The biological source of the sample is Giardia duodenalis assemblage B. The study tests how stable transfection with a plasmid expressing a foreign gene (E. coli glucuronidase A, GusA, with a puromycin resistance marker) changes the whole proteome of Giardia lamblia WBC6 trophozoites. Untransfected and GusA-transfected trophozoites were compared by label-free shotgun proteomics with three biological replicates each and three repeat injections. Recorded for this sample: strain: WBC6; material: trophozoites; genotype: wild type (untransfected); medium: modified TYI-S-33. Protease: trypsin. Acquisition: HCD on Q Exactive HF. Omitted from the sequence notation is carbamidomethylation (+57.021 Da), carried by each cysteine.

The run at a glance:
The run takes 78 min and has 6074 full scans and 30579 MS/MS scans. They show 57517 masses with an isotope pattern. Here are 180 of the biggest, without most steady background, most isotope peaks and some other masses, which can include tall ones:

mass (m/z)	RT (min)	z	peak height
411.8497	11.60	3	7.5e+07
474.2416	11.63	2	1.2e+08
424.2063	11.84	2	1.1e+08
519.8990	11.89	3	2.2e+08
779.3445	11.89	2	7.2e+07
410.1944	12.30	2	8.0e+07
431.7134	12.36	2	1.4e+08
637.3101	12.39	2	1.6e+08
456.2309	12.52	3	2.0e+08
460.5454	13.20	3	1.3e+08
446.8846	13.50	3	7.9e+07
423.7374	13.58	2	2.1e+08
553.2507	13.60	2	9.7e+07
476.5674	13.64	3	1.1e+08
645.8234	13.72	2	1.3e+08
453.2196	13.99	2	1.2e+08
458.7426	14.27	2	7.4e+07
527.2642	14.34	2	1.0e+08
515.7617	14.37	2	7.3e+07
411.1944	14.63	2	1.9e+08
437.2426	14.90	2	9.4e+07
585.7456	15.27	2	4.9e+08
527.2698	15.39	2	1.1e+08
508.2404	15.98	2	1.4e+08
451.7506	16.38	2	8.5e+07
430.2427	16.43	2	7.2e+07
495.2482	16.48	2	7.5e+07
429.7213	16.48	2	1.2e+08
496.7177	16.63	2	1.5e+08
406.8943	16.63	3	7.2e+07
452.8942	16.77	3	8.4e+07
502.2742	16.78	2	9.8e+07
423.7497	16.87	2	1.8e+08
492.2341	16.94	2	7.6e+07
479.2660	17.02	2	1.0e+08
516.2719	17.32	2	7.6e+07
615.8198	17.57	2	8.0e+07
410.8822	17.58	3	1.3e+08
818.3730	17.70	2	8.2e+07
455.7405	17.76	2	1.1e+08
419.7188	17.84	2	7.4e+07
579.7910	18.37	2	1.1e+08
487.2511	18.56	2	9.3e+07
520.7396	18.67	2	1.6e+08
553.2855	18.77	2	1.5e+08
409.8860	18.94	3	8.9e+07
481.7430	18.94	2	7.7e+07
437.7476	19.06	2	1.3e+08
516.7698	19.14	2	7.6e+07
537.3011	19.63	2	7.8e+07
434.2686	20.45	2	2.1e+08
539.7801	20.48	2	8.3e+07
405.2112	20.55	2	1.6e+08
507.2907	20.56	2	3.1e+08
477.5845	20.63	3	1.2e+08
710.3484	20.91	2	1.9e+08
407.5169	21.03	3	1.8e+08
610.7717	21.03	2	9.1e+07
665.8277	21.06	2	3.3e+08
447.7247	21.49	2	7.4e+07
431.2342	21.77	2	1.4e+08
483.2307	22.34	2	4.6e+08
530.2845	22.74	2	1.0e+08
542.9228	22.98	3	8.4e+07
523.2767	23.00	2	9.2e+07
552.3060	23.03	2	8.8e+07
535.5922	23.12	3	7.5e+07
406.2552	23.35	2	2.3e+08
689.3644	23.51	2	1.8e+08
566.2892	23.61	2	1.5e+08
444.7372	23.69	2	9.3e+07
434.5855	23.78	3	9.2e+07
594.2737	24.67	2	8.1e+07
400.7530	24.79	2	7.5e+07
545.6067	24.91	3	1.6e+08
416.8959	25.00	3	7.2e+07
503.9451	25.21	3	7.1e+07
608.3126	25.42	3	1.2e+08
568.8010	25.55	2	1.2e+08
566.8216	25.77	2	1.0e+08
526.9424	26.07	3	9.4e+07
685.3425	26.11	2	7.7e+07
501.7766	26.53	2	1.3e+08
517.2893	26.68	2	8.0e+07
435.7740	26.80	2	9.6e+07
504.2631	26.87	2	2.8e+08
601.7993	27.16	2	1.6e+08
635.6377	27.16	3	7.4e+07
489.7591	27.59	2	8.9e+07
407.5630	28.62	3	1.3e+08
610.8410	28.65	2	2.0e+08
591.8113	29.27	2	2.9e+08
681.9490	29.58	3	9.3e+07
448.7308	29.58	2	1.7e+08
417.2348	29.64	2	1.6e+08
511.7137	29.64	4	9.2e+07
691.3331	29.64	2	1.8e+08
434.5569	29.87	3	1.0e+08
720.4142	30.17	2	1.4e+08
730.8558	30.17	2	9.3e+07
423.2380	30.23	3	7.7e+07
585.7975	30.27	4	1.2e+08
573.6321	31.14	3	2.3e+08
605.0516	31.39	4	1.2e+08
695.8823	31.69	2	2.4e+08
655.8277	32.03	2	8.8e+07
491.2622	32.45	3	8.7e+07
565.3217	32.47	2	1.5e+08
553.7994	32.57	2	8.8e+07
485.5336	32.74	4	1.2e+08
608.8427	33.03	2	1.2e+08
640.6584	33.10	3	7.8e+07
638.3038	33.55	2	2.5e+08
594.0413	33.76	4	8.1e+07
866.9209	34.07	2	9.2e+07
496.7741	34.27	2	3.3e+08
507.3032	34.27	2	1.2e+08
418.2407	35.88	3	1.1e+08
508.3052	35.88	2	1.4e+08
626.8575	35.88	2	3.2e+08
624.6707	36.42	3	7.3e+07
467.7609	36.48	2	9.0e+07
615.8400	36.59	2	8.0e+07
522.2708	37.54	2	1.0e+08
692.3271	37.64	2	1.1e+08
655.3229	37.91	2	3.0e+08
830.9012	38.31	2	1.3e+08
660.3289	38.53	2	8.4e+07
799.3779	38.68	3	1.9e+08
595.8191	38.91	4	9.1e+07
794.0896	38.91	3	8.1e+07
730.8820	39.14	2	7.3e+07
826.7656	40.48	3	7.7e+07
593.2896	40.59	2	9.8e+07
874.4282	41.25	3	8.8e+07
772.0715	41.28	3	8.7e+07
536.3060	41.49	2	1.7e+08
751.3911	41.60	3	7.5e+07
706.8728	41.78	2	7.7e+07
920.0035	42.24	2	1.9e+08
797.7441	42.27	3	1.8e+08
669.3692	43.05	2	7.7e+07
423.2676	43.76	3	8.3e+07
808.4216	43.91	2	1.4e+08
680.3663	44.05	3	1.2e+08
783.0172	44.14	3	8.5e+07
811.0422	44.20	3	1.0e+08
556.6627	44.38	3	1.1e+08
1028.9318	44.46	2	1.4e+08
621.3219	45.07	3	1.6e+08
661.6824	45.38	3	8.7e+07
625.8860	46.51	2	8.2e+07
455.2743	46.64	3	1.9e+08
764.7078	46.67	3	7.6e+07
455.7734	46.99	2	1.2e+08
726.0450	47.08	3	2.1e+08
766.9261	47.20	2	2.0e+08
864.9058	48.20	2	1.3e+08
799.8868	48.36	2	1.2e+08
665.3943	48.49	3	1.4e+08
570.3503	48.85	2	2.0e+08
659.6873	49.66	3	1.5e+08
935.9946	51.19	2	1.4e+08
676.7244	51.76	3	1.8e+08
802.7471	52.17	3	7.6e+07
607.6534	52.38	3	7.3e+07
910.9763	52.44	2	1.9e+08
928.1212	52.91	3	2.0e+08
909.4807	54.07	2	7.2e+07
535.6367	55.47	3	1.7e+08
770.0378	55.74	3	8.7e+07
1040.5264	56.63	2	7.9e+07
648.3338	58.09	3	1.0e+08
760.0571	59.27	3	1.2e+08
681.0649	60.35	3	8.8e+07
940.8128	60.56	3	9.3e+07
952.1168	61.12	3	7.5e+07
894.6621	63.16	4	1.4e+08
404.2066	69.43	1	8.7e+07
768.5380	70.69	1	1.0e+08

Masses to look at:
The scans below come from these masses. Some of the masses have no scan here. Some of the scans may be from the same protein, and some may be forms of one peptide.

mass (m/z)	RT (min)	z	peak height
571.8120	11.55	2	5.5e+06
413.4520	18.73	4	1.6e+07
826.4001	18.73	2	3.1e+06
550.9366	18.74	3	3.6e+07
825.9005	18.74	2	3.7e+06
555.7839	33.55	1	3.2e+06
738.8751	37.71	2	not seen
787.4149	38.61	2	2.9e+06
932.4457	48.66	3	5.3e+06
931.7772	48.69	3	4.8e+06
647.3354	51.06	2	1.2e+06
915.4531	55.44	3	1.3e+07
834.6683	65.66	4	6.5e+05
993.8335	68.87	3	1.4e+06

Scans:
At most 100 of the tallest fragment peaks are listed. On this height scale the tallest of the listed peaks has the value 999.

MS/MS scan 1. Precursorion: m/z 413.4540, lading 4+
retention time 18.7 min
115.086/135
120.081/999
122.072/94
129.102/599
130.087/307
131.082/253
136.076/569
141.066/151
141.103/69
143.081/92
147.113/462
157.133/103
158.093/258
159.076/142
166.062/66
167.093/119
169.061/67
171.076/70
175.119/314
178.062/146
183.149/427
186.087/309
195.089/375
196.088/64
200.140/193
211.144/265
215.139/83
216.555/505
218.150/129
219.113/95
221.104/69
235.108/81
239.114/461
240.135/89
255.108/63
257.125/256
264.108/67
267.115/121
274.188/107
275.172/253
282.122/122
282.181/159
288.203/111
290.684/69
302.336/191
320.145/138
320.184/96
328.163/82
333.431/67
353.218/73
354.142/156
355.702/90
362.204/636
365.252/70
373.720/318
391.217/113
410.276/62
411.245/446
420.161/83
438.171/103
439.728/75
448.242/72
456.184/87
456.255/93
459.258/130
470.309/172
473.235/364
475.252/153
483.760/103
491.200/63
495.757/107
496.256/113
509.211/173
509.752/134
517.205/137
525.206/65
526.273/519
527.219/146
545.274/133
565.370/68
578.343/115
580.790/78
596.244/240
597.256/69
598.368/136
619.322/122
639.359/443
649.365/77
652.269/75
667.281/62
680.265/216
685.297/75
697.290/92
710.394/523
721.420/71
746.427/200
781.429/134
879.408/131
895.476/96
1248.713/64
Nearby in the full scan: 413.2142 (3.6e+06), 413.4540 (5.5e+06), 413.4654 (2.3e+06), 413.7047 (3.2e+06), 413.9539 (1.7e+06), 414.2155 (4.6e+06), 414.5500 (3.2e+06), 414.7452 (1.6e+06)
Fragment matches: 710.39 y6 | 526.27 y4 | 411.25 y3 | 639.36 y5 | 195.09 b2 | 175.12 y1 | 158.09 y1-NH3 | 257.13 int. AAN | 596.24 b7-H2O | 509.21 b6-H2O | 475.25 y9-NH3++ | 527.22 b6 | 781.43 y7 | 282.12 b3 | 167.09 a2 | 391.22 y7++ | 274.19 y2 | 438.17 b5-H2O | 483.76 y9++ | 895.48 y8 | 320.18 y5++ | 355.70 y6++ | 456.18 b5 | 328.16 int. AANA | 439.73 y8-NH3++ | 685.30 b8 | 448.24 y8++ | 264.11 b3-H2O | 255.11 b6-H2O++ | 667.28 b8-H2O
Match: GHSSSASAANAAIDHVR, 99%

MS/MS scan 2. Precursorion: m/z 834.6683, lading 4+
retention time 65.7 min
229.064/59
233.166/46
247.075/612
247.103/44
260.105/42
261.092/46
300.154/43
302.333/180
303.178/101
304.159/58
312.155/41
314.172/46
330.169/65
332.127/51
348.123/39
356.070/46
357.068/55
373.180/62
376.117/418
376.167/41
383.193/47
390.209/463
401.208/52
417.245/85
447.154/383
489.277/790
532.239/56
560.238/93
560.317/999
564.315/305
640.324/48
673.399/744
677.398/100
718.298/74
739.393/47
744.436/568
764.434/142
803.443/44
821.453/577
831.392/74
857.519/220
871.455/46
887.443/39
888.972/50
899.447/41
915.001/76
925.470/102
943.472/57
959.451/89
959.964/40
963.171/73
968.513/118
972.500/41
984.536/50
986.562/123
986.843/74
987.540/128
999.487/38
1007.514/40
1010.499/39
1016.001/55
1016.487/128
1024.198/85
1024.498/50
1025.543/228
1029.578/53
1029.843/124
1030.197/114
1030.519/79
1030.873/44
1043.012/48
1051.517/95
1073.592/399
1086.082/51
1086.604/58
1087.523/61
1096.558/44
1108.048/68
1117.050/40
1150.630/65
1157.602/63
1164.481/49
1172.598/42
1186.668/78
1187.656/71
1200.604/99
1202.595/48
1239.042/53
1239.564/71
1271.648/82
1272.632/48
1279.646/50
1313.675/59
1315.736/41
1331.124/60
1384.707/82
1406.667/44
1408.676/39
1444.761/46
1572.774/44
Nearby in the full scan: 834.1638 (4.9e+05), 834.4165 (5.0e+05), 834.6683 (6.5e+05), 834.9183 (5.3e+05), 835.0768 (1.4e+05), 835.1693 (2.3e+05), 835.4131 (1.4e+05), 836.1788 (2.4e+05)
Fragment matches: 560.32 y5 | 489.28 y4 | 673.40 y6 | 247.08 b2 | 744.44 y7 | 390.21 y3 | 376.12 b3 | 1073.59 y10 | 447.15 b4 | 857.52 y8 | 986.56 y9 | 303.18 y2 | 560.24 b5 | 1030.52 y27+++ | 1186.67 y11 | 915.00 y16++ | 330.17 int. LSE | 373.18 y3-NH3 | 229.06 b2-H2O | 332.13 int. MEA | 314.17 int. EAL | 261.09 int. ME | 312.16 int. LSE-H2O | 348.12 a3
Match: DMEALSEM[Oxidation]QDLLDKKEEQISELALAVSQR, 99%
Protein: Chromosome segregation protein SMC/ coiled-coil protein (QR46_0534, A0A132NZF1)
Probably mixed in: LADNCSGLQGFLIFHSFGGGTGAGFGSLFLER (4+, m/z 833.91): 300.15 b3 | 304.16 y2 | 417.25 y3 | 564.32 y4 | 677.40 y5 | 764.43 y6 | 821.45 y7 | 968.51 y8 | 1025.54 y9 | 1572.77 y16

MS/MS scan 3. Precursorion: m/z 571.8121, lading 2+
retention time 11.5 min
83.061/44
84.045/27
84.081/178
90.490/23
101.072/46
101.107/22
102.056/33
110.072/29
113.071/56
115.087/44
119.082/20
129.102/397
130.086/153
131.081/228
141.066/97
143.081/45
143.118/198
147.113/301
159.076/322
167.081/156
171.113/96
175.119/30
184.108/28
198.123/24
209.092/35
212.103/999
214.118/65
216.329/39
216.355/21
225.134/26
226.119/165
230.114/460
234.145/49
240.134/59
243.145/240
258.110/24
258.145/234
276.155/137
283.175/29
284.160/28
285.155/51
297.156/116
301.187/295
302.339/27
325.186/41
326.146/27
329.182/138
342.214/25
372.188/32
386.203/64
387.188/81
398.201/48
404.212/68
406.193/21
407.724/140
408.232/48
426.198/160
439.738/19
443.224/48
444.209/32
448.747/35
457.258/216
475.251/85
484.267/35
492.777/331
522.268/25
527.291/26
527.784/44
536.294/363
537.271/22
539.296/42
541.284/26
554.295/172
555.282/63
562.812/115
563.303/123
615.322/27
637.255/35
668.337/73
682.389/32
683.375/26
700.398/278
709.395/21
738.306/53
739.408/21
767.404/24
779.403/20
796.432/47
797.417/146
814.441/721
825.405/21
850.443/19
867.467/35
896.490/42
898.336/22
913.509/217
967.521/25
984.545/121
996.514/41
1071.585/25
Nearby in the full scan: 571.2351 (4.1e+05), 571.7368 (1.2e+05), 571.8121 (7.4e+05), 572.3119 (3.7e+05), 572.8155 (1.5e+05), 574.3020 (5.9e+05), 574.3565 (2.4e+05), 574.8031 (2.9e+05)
Fragment matches: 212.10 b3-H2O | 814.44 y7 | 230.11 b3 | 129.10 y1-H2O | 536.29 y10++ | 492.78 y9++ | 159.08 b2 | 147.11 y1 | 301.19 a4 | 700.40 y6 | 243.15 int. NK | 258.15 y2-H2O | 131.08 a2 | 913.51 y8 | 457.26 y8++ | 143.12 int. AV-CO | 84.08 Imm-K-NH3 | 554.30 b6-NH3 | 426.20 b5-NH3 | 130.09 y1-NH3 | 797.42 y7-NH3 | 407.72 y7++ | 329.18 b4 | 276.16 y2 | 563.30 precursor-NH3++ | 984.55 y9 | 297.16 int. PAQ | 562.81 precursor-H2O++ | 141.07 b2-H2O | 171.11 int. AV | 475.25 y4 | 387.19 y3-NH3 | 404.21 y3 | 214.12 int. VN | 386.20 y3-H2O | 555.28 y5-NH3 | 285.16 int. AVN | 443.22 b5 | 796.43 y7-H2O | 101.07 Imm-Q | 527.78 y10-NH3++ | 896.49 y8-NH3 | 996.51 b10 | 448.75 y8-NH3++ | 484.27 y9-NH3++ | 867.47 b9 | 102.06 Imm-E | 682.39 y6-H2O | 372.19 int. SAVN | 84.05 Imm-E-H2O | 527.29 y10-H2O++ | 683.38 y6-NH3 | 967.52 y9-NH3 | 1071.59 y10 | 342.21 int. VNK | 258.11 int. QE | 101.11 Imm-K | 739.41 b8 | 850.44 b9-NH3
Match: ASAVNKPAQEK, 99%

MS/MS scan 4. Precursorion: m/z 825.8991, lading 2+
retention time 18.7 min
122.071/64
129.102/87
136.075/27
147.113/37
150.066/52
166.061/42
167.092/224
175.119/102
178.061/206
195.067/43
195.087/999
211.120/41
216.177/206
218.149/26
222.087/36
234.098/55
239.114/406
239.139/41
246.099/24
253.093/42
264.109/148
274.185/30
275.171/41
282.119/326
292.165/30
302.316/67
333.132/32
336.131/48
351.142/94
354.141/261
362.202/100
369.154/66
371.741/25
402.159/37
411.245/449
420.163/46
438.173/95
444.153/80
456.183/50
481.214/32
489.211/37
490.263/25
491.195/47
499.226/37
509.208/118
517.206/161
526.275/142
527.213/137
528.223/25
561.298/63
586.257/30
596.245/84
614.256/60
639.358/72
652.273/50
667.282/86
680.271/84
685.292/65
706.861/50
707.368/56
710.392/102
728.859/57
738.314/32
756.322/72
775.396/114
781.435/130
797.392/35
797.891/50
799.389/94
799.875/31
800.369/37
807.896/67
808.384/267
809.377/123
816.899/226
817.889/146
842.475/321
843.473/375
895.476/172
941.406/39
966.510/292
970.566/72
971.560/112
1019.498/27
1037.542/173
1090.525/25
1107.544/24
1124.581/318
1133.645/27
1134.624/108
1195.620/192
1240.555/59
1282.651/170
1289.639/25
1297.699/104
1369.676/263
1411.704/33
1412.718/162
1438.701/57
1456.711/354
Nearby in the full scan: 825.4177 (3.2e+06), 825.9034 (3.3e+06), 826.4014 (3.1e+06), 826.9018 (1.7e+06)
Same neutral mass as scan 1, at another charge and at about the same time. The peaks in common include that scan's y1, y2, y3, y4, y5, y6, y7 and y8.
Fragment matches: 195.09 b2 | 411.25 y3 | 1456.71 y15 | 282.12 b3 | 1124.58 y11 | 966.51 y9 | 1369.68 y14 | 816.90 precursor-H2O++ | 167.09 a2 | 1195.62 y12 | 1037.54 y10 | 895.48 y8 | 1282.65 y13 | 264.11 b3-H2O | 526.28 y4 | 527.21 b6 | 781.44 y7 | 509.21 b6-H2O | 710.39 y6 | 175.12 y1 | 438.17 b5-H2O | 351.14 b4-H2O | 667.28 b8-H2O | 596.25 b7-H2O | 756.32 b9 | 639.36 y5 | 369.15 b4 | 685.29 b8 | 614.26 b7 | 1240.56 b14 | 728.86 y15++ | 1438.70 y15-H2O | 797.89 y16++ iso1 | 456.18 b5 | 253.09 int. DH | 941.41 b11 | 499.23 a6 | 797.39 y16++ | 738.31 b9-H2O | 274.19 y2 | 586.26 a7 | 1107.54 y11-NH3
Match: GHSSSASAANAAIDHVR, 99%

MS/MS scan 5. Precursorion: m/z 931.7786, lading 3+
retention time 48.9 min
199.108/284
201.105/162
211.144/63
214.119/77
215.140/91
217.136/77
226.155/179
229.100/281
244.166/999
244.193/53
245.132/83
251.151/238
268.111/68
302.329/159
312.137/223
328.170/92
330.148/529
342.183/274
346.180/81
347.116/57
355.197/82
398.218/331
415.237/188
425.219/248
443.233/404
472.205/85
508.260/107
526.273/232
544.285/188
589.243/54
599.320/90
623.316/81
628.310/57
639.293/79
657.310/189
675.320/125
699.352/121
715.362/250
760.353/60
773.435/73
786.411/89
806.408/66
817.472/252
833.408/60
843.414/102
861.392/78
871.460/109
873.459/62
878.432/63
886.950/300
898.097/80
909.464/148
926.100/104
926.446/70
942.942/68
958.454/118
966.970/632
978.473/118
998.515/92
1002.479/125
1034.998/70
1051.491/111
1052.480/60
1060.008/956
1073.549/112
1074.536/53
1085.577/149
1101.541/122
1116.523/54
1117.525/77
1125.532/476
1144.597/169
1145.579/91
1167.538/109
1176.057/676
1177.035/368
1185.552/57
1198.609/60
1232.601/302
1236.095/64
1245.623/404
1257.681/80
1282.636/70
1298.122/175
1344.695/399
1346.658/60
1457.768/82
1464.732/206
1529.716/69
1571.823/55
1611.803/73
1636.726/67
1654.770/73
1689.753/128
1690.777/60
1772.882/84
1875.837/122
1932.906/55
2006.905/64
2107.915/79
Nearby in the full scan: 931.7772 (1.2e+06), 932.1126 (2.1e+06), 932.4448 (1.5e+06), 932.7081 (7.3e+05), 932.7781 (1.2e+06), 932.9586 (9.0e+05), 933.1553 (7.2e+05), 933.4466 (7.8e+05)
Fragment matches: 244.17 y2 | 1060.01 y18++ | 1176.06 y20++ | 966.97 y17++ | 330.15 b3 | 1125.53 y19++ | 443.23 b4 | 1245.62 y11 | 1344.70 y12 | 1232.60 y21++ | 886.95 y16++ | 199.11 b2 | 229.10 int. PM | 342.18 int. PML | 715.36 y7 | 425.22 b4-H2O | 526.27 b5-H2O | 312.14 b3-H2O | 657.31 b6-H2O | 415.24 a4 | 544.29 b5 | 226.16 y2-H2O | 1298.12 y22++ | 201.11 int. PM-CO | 1085.58 y10 | 675.32 b6 | 958.45 y17-NH3++ | 1051.49 y18-NH3++ | 871.46 y8 | 1167.54 y20-NH3++ | 926.10 precursor-NH3+++ | 328.17 int. MLT-H2O | 215.14 int. LT | 786.41 y14++ | 472.21 int. PSGTE | 1772.88 y16 | 245.13 int. ML | 355.20 y3-H2O | 1457.77 y13 | 346.18 int. MLT | 623.32 y11++ | 898.10 y23+++ | 861.39 b7 | 217.14 int. ML-CO | 878.43 y16-NH3++ | 833.41 a7 | 760.35 int. PMLTMW | 1346.66 y23++ | 347.12 int. WC | 1932.91 y17 | 1571.82 y14 | 1116.52 y19-H2O++
Match: TPMLTMWCSNNIVCTLRPSGTEPK, 99%

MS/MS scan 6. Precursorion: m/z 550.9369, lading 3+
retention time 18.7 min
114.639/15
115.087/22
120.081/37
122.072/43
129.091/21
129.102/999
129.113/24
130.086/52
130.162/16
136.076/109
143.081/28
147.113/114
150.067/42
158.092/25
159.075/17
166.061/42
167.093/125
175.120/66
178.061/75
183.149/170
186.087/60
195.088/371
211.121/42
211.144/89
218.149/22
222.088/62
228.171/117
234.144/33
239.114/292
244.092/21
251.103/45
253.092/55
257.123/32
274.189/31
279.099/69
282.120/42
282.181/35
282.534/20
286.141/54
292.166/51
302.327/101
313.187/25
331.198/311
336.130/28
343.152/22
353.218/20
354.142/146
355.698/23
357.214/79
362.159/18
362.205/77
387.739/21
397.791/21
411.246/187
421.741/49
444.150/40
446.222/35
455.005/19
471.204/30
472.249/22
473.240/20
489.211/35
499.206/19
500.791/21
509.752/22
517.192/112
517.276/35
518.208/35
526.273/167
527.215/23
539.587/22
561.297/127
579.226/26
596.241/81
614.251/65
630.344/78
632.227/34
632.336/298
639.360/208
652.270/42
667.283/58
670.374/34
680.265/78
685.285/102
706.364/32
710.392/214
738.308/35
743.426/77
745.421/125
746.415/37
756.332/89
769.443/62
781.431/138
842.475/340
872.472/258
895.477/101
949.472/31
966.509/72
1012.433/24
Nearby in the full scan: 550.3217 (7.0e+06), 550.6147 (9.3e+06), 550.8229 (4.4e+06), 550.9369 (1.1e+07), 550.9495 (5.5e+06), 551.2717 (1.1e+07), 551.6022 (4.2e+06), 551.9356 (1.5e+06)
The same neutral mass as scan 1, at another charge and at about the same time. Shared peaks include scan 1's y2, y3, y4, y5, y6, y6++, y7 and y8.
Fragment matches: 195.09 b2 | 710.39 y6 | 639.36 y5 | 411.25 y3 | 526.27 y4 | 781.43 y7 | 167.09 a2 | 685.29 b8 | 895.48 y8 | 756.33 b9 | 596.24 b7-H2O | 966.51 y9 | 175.12 y1 | 614.25 b7 | 667.28 b8-H2O | 282.12 b3 | 738.31 b9-H2O | 257.12 int. AAN | 949.47 y9-NH3 | 274.19 y2 | 471.20 b11++ | 158.09 y1-NH3 | 129.11 Imm-R | 1012.43 b12 | 527.22 b6 | 355.70 y6++ | 343.15 b8++
Match: GHSSSASAANAAIDHVR, 99%
Probably mixed in: VKEILADPSK (2+, m/z 550.32): 147.11 y1 | 228.17 b2 | 234.14 y2 | 331.20 y3 | 357.21 b3 | 446.22 y4 | 630.34 y6 | 743.43 y7 | 769.44 b7 | 872.47 y8

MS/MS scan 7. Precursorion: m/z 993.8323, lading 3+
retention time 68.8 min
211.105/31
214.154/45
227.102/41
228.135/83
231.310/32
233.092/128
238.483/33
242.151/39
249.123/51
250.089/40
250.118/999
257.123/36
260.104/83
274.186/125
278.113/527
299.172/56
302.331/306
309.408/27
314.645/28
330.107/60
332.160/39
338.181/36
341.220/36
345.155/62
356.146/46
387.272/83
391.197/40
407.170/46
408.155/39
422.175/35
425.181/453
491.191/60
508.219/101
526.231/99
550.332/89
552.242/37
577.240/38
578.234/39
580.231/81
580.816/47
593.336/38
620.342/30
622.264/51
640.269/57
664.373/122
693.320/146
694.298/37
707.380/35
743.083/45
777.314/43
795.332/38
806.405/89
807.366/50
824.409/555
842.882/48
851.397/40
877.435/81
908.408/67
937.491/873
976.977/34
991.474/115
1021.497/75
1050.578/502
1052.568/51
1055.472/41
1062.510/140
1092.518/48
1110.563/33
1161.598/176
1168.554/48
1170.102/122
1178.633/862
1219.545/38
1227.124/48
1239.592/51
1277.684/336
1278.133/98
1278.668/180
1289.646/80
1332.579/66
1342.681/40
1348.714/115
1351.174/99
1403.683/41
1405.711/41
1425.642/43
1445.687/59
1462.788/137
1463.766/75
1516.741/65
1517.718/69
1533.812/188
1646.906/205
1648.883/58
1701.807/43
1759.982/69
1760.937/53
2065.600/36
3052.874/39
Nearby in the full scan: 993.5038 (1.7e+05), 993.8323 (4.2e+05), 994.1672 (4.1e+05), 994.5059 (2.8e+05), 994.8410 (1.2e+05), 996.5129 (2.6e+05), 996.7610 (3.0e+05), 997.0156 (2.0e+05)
Fragment matches: 250.12 a2 | 937.49 y7 | 1178.63 y9 | 824.41 y6 | 278.11 b2 | 1050.58 y8 | 425.18 b3 | 1277.68 y10 | 1646.91 y14 | 1533.81 y13 | 1161.60 y9-NH3 | 693.32 int. PEESHI | 1462.79 y12 | 274.19 y2 | 664.37 y5 | 1170.10 y20++ | 1348.71 y11 | 508.22 b4-H2O | 526.23 b4 | 1351.17 y23++ | 550.33 y4 | 228.14 int. VQ | 260.10 b2-H2O | 387.27 y3 | 580.23 int. PEESH | 1021.50 b18++ | 1759.98 y15 | 1332.58 b11 | 1445.69 b12 | 640.27 b5 | 299.17 int. LAN | 622.26 b5-H2O | 249.12 int. FT | 807.37 y6-NH3 | 1227.12 y21++ | 842.88 b15-NH3++ | 356.15 int. PEE | 407.17 b3-H2O | 214.15 int. QI-CO | 1701.81 b15 | 227.10 int. PE | 851.40 b15++ | 1342.68 y23-NH3++ | 391.20 int. NYL | 242.15 int. QI | 408.16 b3-NH3 | 338.18 int. SHI | 257.12 int. ANA | 341.22 int. VQI
Match: NYFTNPEESHILANAVQIICNYLVR as its M+1 isotope, 90%

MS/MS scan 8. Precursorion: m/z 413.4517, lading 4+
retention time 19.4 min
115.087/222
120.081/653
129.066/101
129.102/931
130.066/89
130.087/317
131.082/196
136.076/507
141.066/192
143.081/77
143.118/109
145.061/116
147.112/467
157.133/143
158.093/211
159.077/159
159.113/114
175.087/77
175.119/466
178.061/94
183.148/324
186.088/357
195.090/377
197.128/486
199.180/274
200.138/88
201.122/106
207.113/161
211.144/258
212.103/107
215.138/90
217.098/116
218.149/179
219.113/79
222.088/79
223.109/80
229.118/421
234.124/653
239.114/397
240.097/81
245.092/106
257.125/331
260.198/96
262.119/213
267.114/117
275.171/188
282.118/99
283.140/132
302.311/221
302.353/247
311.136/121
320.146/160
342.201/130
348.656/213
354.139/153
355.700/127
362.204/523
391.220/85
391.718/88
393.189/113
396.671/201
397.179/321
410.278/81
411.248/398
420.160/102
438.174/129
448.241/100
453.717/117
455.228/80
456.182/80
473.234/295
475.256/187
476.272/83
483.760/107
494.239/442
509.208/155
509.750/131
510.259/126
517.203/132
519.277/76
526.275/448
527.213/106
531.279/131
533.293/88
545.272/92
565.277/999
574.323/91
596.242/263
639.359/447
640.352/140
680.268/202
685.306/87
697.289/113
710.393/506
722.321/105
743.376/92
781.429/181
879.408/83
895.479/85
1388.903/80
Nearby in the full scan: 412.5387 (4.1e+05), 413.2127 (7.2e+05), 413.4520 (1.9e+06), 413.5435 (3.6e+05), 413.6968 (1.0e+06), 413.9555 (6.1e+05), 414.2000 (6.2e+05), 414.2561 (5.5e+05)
The same neutral mass as scan 4, in a different charge state. Shared peaks include that scan's b6, y1, y3, y4, y5, y6, y7 and y8.
Fragment matches: 710.39 y6 | 175.12 y1 | 526.28 y4 | 639.36 y5 | 411.25 y3 | 195.09 b2 | 257.13 int. AAN | 596.24 b7-H2O | 158.09 y1-NH3 | 781.43 y7 | 509.21 b6-H2O | 438.17 b5-H2O | 355.70 y6++ | 483.76 y9++ | 527.21 b6 | 448.24 y8++ | 282.12 b3 | 391.22 y7++ | 895.48 y8 | 456.18 b5 | 519.28 y10++
Match: GHSSSASAANAAIDHVR, 90%
Probably mixed in: THDYYKPLAAQSGAK (4+, m/z 413.21): 147.11 y1 | 218.15 y2 | 239.11 b2 | 275.17 y3 | 354.14 b3 | 362.20 y4 | 517.20 b4 | 680.27 b5

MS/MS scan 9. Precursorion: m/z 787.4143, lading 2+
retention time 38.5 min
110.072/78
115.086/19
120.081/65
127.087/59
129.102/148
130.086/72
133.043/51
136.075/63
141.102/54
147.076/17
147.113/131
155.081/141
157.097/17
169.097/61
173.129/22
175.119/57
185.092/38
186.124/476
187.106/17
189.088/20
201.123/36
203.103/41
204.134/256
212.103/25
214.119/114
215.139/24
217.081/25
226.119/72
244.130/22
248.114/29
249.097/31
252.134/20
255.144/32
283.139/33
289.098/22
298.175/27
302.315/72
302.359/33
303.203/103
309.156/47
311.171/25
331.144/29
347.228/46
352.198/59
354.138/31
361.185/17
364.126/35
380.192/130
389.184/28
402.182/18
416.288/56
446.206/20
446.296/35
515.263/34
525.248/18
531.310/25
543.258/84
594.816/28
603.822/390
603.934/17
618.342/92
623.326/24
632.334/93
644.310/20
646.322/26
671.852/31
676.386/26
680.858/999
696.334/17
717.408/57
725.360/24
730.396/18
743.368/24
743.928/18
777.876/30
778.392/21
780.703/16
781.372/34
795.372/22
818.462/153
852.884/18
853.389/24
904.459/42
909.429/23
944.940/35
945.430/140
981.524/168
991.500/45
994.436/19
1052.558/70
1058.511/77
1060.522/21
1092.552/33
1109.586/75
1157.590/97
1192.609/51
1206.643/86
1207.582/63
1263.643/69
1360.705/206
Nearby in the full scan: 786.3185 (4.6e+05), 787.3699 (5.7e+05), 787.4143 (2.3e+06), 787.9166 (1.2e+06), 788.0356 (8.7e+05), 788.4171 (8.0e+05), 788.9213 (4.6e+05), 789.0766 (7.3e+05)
Fragment matches: 680.86 y14++ | 186.12 a2 | 603.82 y12++ | 204.13 y2 | 1360.71 y14 | 981.52 y9 | 818.46 y8 | 129.10 y1-H2O | 155.08 int. PG | 147.11 y1 | 380.19 int. PGPGA | 214.12 b2 | 303.20 y3 | 632.33 y13++ | 618.34 y6 | 1206.64 y12 | 543.26 int. PGPGAY | 1109.59 y11 | 130.09 y1-NH3 | 226.12 int. PGA | 1052.56 y10 | 1263.64 y13 | 136.08 Imm-Y | 127.09 int. PG-CO | 717.41 y7 | 416.29 y4 | 309.16 int. PGPG | 201.12 int. TV | 283.14 int. GPGA | 1092.55 y11-NH3 | 671.85 y14-H2O++ | 389.18 int. PGAY | 594.82 y12-H2O++ | 531.31 y5 | 212.10 int. GPG | 311.17 b3 | 623.33 y13-H2O++ | 173.13 int. TV-CO | 252.13 int. PGP | 730.40 y15++ | 157.10 int. VG | 187.11 y2-NH3
Match: NVPGPGAYTVSDIVGK, 99%

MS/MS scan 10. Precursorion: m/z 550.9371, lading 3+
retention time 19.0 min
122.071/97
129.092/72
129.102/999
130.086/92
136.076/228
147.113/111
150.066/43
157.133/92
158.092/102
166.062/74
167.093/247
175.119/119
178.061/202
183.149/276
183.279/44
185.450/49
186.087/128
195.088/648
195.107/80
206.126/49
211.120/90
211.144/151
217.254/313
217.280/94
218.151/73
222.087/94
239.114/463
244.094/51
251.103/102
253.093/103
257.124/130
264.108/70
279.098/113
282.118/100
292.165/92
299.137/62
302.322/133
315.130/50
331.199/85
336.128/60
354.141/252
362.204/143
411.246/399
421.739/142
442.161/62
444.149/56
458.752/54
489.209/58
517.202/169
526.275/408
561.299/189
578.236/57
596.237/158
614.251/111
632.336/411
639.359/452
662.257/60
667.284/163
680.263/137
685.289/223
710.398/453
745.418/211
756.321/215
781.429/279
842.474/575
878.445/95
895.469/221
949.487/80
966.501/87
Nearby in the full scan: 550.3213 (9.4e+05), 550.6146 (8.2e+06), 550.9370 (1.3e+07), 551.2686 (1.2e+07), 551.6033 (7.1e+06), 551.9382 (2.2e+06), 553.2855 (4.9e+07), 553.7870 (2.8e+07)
The same precursor as scan 6 and at about the same time. Recurring here: that scan's y1, y3, y4, y5, y6, y7, y8 and y9.
Fragment matches: 195.09 b2 | 710.40 y6 | 639.36 y5 | 526.28 y4 | 411.25 y3 | 781.43 y7 | 167.09 a2 | 685.29 b8 | 895.47 y8 | 756.32 b9 | 667.28 b8-H2O | 596.24 b7-H2O | 257.12 int. AAN | 175.12 y1 | 614.25 b7 | 158.09 y1-NH3 | 282.12 b3 | 878.45 y8-NH3 | 966.50 y9 | 949.49 y9-NH3 | 264.11 b3-H2O | 206.13 y3++
Match: GHSSSASAANAAIDHVR, 99%
Probably mixed in: THDYYKPLAAQSGAK (3+, m/z 550.61): 147.11 y1 | 218.15 y2 | 239.11 b2 | 354.14 b3 | 362.20 y4 | 517.20 b4 | 561.30 y6 | 632.34 y7 | 680.26 b5 | 745.42 y8 | 842.47 y9

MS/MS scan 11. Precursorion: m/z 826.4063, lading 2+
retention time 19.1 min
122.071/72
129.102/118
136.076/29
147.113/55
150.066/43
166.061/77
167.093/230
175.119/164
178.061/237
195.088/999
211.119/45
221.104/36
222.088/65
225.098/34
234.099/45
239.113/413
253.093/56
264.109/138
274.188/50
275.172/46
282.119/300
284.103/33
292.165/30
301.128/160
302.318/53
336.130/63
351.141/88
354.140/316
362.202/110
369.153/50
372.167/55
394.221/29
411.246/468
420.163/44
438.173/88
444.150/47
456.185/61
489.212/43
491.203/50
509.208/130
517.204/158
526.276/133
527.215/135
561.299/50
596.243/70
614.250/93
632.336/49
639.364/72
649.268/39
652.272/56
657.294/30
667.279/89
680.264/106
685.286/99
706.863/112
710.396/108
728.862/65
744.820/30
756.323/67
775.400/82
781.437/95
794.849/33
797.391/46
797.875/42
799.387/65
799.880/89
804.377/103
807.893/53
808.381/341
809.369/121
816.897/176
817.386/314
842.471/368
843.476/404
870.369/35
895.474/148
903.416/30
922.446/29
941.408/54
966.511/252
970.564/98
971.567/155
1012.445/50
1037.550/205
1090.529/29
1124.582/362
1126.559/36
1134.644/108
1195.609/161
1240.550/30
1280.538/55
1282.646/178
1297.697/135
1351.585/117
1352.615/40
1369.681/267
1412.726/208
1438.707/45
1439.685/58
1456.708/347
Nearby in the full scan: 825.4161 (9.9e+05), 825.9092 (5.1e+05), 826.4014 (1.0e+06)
Fragment matches: 195.09 b2 | 411.25 y3 | 1124.58 y11 | 1456.71 y15 | 817.39 precursor-NH3++ | 282.12 b3 | 1369.68 y14 | 966.51 y9 | 167.09 a2 | 1037.55 y10 | 1282.65 y13 | 816.90 precursor-H2O++ | 175.12 y1 | 1195.61 y12 | 895.47 y8 | 264.11 b3-H2O | 527.22 b6 | 526.28 y4 | 509.21 b6-H2O | 710.40 y6 | 685.29 b8 | 781.44 y7 | 614.25 b7 | 667.28 b8-H2O | 351.14 b4-H2O | 438.17 b5-H2O | 639.36 y5 | 596.24 b7-H2O | 756.32 b9 | 728.86 y15++ | 456.19 b5 | 1439.69 y15-NH3 | 253.09 int. DH | 941.41 b11 | 1012.45 b12 | 369.15 b4 | 274.19 y2 | 797.39 y16++ | 1438.71 y15-H2O | 870.37 b10 | 225.10 int. HS | 657.29 a8 | 1240.55 b14 | 394.22 y3-NH3
Match: GHSSSASAANAAIDHVR as its M+1 isotope, 99%

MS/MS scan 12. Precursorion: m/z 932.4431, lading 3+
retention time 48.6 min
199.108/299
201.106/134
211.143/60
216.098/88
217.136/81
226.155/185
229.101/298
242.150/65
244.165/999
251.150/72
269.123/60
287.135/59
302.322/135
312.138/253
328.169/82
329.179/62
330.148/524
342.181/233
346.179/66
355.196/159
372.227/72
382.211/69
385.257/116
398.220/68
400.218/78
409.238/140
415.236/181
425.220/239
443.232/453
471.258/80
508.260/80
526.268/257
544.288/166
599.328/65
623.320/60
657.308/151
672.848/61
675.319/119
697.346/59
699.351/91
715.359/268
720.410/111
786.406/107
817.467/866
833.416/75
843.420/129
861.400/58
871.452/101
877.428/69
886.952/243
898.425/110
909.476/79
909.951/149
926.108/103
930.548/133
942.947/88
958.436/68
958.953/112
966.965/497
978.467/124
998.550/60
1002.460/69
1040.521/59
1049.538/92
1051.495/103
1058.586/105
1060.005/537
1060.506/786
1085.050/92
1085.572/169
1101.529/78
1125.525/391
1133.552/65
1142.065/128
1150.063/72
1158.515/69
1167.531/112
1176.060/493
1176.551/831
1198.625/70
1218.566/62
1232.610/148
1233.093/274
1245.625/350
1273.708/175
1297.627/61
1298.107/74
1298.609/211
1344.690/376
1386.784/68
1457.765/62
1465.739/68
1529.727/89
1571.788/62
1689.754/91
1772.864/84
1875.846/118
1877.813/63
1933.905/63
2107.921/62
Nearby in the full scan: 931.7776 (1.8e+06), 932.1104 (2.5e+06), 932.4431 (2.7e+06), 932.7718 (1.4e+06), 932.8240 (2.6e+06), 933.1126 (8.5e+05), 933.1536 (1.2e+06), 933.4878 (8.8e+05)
Fragment matches: 244.17 y2 | 1060.51 y18++ iso1 | 1060.01 y18++ | 330.15 b3 | 966.97 y17++ | 1176.06 y20++ | 443.23 b4 | 1125.53 y19++ | 1344.69 y12 | 1245.63 y11 | 199.11 b2 | 229.10 int. PM | 715.36 y7 | 526.27 b5-H2O | 312.14 b3-H2O | 886.95 y16++ | 425.22 b4-H2O | 1298.61 y22++ iso1 | 226.16 y2-H2O | 415.24 a4 | 355.20 y3-H2O | 657.31 b6-H2O | 201.11 int. PM-CO | 675.32 b6 | 1167.53 y20-NH3++ | 786.41 y14++ | 926.11 precursor-NH3+++ | 1051.50 y18-NH3++ | 871.45 y8 | 328.17 int. MLT-H2O | 1298.11 y22++ | 346.18 int. MLT | 1457.77 y13 | 672.85 y12++ | 623.32 y11++ | 697.35 y7-H2O | 861.40 b7
Match: TPMLTMWCSNNIVCTLRPSGTEPK as its M+2 isotope, 99%

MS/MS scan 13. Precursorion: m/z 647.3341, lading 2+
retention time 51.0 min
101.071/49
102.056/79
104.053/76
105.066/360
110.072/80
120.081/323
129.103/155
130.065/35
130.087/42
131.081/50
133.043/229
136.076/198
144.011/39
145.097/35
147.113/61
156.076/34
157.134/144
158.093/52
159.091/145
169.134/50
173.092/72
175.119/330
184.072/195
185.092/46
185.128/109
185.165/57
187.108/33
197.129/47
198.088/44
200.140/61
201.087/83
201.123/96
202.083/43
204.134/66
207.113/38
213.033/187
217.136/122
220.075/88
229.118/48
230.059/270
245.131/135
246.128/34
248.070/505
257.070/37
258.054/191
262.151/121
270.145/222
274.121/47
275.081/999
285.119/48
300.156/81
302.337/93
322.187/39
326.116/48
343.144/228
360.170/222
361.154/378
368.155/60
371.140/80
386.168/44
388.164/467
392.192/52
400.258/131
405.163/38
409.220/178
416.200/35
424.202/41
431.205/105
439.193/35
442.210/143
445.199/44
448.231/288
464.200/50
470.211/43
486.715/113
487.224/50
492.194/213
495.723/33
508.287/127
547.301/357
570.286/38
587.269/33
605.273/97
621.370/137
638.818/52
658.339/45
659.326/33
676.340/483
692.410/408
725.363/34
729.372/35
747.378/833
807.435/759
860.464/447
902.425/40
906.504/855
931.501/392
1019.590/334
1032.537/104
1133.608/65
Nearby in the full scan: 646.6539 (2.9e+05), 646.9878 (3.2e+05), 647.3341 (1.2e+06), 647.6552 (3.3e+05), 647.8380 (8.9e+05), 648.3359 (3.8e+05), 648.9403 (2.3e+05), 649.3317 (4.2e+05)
Fragment matches: 275.08 b2 | 906.50 y8 | 807.44 y7 | 388.16 b3 | 692.41 y6 | 1019.59 y9 | 175.12 y1 | 120.08 Imm-F | 133.04 a1 | 360.17 a3 | 258.05 b2-NH3 | 409.22 y3 | 621.37 y5 | 508.29 y4 | 300.16 int. DAL | 371.14 b3-NH3 | 638.82 precursor-NH3++ | 392.19 y3-NH3 | 158.09 y1-NH3 | 470.21 b4-NH3 | 322.19 y2 | 257.07 b2-H2O
Match: CNIVDALVSFR, 99%
Protein: Uncharacterized protein (QR46_0819, A0A132NYF1)

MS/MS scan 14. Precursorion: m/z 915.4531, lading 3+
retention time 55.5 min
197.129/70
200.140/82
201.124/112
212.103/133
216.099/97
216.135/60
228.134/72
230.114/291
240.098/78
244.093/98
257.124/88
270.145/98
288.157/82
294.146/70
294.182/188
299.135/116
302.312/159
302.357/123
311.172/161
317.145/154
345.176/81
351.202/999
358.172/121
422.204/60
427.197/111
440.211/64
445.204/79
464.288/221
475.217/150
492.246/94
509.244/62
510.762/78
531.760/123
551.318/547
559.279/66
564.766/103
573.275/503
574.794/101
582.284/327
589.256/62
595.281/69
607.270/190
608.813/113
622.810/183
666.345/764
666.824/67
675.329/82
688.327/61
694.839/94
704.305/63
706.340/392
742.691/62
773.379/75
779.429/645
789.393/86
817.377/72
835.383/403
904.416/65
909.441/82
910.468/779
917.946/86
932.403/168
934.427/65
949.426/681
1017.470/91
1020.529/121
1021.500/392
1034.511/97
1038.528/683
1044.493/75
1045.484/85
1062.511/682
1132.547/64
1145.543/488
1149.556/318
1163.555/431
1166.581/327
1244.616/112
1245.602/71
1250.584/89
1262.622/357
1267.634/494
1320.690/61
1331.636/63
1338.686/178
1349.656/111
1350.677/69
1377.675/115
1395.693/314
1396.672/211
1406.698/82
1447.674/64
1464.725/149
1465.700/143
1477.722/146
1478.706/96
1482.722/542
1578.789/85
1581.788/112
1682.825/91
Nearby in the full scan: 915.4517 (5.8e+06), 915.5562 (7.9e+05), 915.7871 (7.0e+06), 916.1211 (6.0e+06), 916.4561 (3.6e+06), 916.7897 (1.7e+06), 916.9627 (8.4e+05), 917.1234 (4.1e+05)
Fragment matches: 351.20 y3 | 910.47 y8 | 666.35 y6 | 1038.53 y9 | 1062.51 b9 | 949.43 b8 | 779.43 y7 | 551.32 y5 | 1482.72 y14 | 573.28 b10-H2O++ | 1267.63 y11 | 1145.54 b10-H2O | 1163.56 b10 | 835.38 b7 | 706.34 b6 | 1021.50 y9-NH3 | 1262.62 b11 | 582.28 b10++ | 1166.58 y10 | 1149.56 y10-NH3 | 1395.69 y13 | 230.11 int. TQ | 464.29 y4 | 607.27 b5 | 294.18 y2 | 622.81 b11-H2O++ | 1338.69 y12 | 932.40 b8-NH3 | 317.15 int. SGAT | 475.22 b8++ | 1464.73 y14-H2O | 1477.72 b14 | 1465.70 y14-NH3 | 212.10 int. TQ-H2O | 531.76 b9++ | 1020.53 y9-H2O | 358.17 int. TQQ | 1377.68 y13-H2O | 1581.79 y15 | 1244.62 b11-H2O | 201.12 int. TV | 1349.66 b12 | 574.79 y10-H2O++ | 244.09 int. EN | 270.15 int. TVS-H2O | 1034.51 a9 | 216.10 int. SGA | 492.25 b4 | 694.84 b13-H2O++ | 1682.83 y16 | 257.12 int. QQ | 917.95 b17++ | 1045.48 b9-NH3 | 675.33 b12++ | 200.14 int. NI-CO | 288.16 int. TVS | 909.44 precursor-H2O+++ | 1406.70 b13 | 345.18 b3 | 510.76 y9-H2O++ | 1044.49 b9-H2O | 228.13 int. NI | 817.38 b7-H2O | 1245.60 b11-NH3 | 666.82 b12-NH3++ | 1331.64 b12-H2O | 589.26 b5-H2O | 688.33 b6-H2O | 216.14 b2
Match: KSEFDVENITVSGATQQMIDSIGFK, 99%

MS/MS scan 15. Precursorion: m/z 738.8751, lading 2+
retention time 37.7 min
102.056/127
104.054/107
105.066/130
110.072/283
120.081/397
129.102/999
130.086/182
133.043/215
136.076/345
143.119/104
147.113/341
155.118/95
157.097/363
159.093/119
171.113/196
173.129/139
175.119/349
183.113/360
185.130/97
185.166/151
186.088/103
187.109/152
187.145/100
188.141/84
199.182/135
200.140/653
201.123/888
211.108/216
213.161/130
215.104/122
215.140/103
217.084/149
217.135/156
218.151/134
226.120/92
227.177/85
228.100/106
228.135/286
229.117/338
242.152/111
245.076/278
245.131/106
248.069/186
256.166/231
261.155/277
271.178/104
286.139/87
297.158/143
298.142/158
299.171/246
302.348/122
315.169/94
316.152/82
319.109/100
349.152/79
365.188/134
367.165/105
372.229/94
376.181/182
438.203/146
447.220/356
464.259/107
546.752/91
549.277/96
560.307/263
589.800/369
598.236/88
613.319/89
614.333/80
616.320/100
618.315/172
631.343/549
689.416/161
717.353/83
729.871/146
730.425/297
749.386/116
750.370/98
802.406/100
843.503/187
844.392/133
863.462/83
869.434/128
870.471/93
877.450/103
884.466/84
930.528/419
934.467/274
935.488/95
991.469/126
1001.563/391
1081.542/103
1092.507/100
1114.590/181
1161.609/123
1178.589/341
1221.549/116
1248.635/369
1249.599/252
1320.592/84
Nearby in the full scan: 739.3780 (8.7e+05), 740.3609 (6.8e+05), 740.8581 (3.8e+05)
Fragment matches: 129.10 y1-H2O | 201.12 a2 | 631.34 y6 | 930.53 y9 | 1001.56 y10 | 1248.64 y12 | 447.22 y4 | 147.11 y1 | 229.12 b2 | 261.16 y2 | 560.31 y5 | 256.17 int. ALA | 211.11 b2-H2O | 133.04 Imm-C(cam) | 843.50 y8 | 130.09 y1-NH3 | 376.18 y3 | 298.14 b3-H2O | 729.87 precursor-H2O++ | 102.06 a1 | 1161.61 y11 | 319.11 int. SCA | 316.15 b3
Match: EVSCASLVALADNK, 99%
Protein: Uncharacterized protein (QR46_0819, A0A132NYF1)
Probably mixed in: IGQPFGDNALVM[Oxidation]AK (2+, m/z 738.88): 171.11 b2 | 218.15 y2 | 299.17 b3 | 365.19 y3 | 877.45 y8 | 934.47 y9 | 1081.54 y10 | 1178.59 y11

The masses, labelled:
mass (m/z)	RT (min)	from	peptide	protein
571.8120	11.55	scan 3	ASAVNKPAQEK	-
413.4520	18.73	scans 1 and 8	GHSSSASAANAAIDHVR	-
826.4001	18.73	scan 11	GHSSSASAANAAIDHVR as its M+1 isotope	-
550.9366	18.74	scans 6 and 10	GHSSSASAANAAIDHVR	-
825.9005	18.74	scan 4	GHSSSASAANAAIDHVR	-
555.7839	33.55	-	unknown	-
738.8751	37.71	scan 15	EVSCASLVALADNK	Uncharacterized protein (A0A132NYF1)
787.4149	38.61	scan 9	NVPGPGAYTVSDIVGK	-
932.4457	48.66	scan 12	TPMLTMWCSNNIVCTLRPSGTEPK as its M+2 isotope	-
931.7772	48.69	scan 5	TPMLTMWCSNNIVCTLRPSGTEPK	-
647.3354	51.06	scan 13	CNIVDALVSFR	Uncharacterized protein (A0A132NYF1)
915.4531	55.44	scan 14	KSEFDVENITVSGATQQMIDSIGFK	-
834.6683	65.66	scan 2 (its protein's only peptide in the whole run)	DMEALSEM[Oxidation]QDLLDKKEEQISELALAVSQR	Chromosome segregation protein SMC/ coiled-coil protein (A0A132NZF1) (rests on one peptide)
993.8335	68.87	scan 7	NYFTNPEESHILANAVQIICNYLVR as its M+1 isotope	-

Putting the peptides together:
- Scans 13 and 15: 2 peptides of Uncharacterized protein (QR46_0819, A0A132NYF1). These scans cover residues 641-651 and 1221-1234 of its 1318 residues.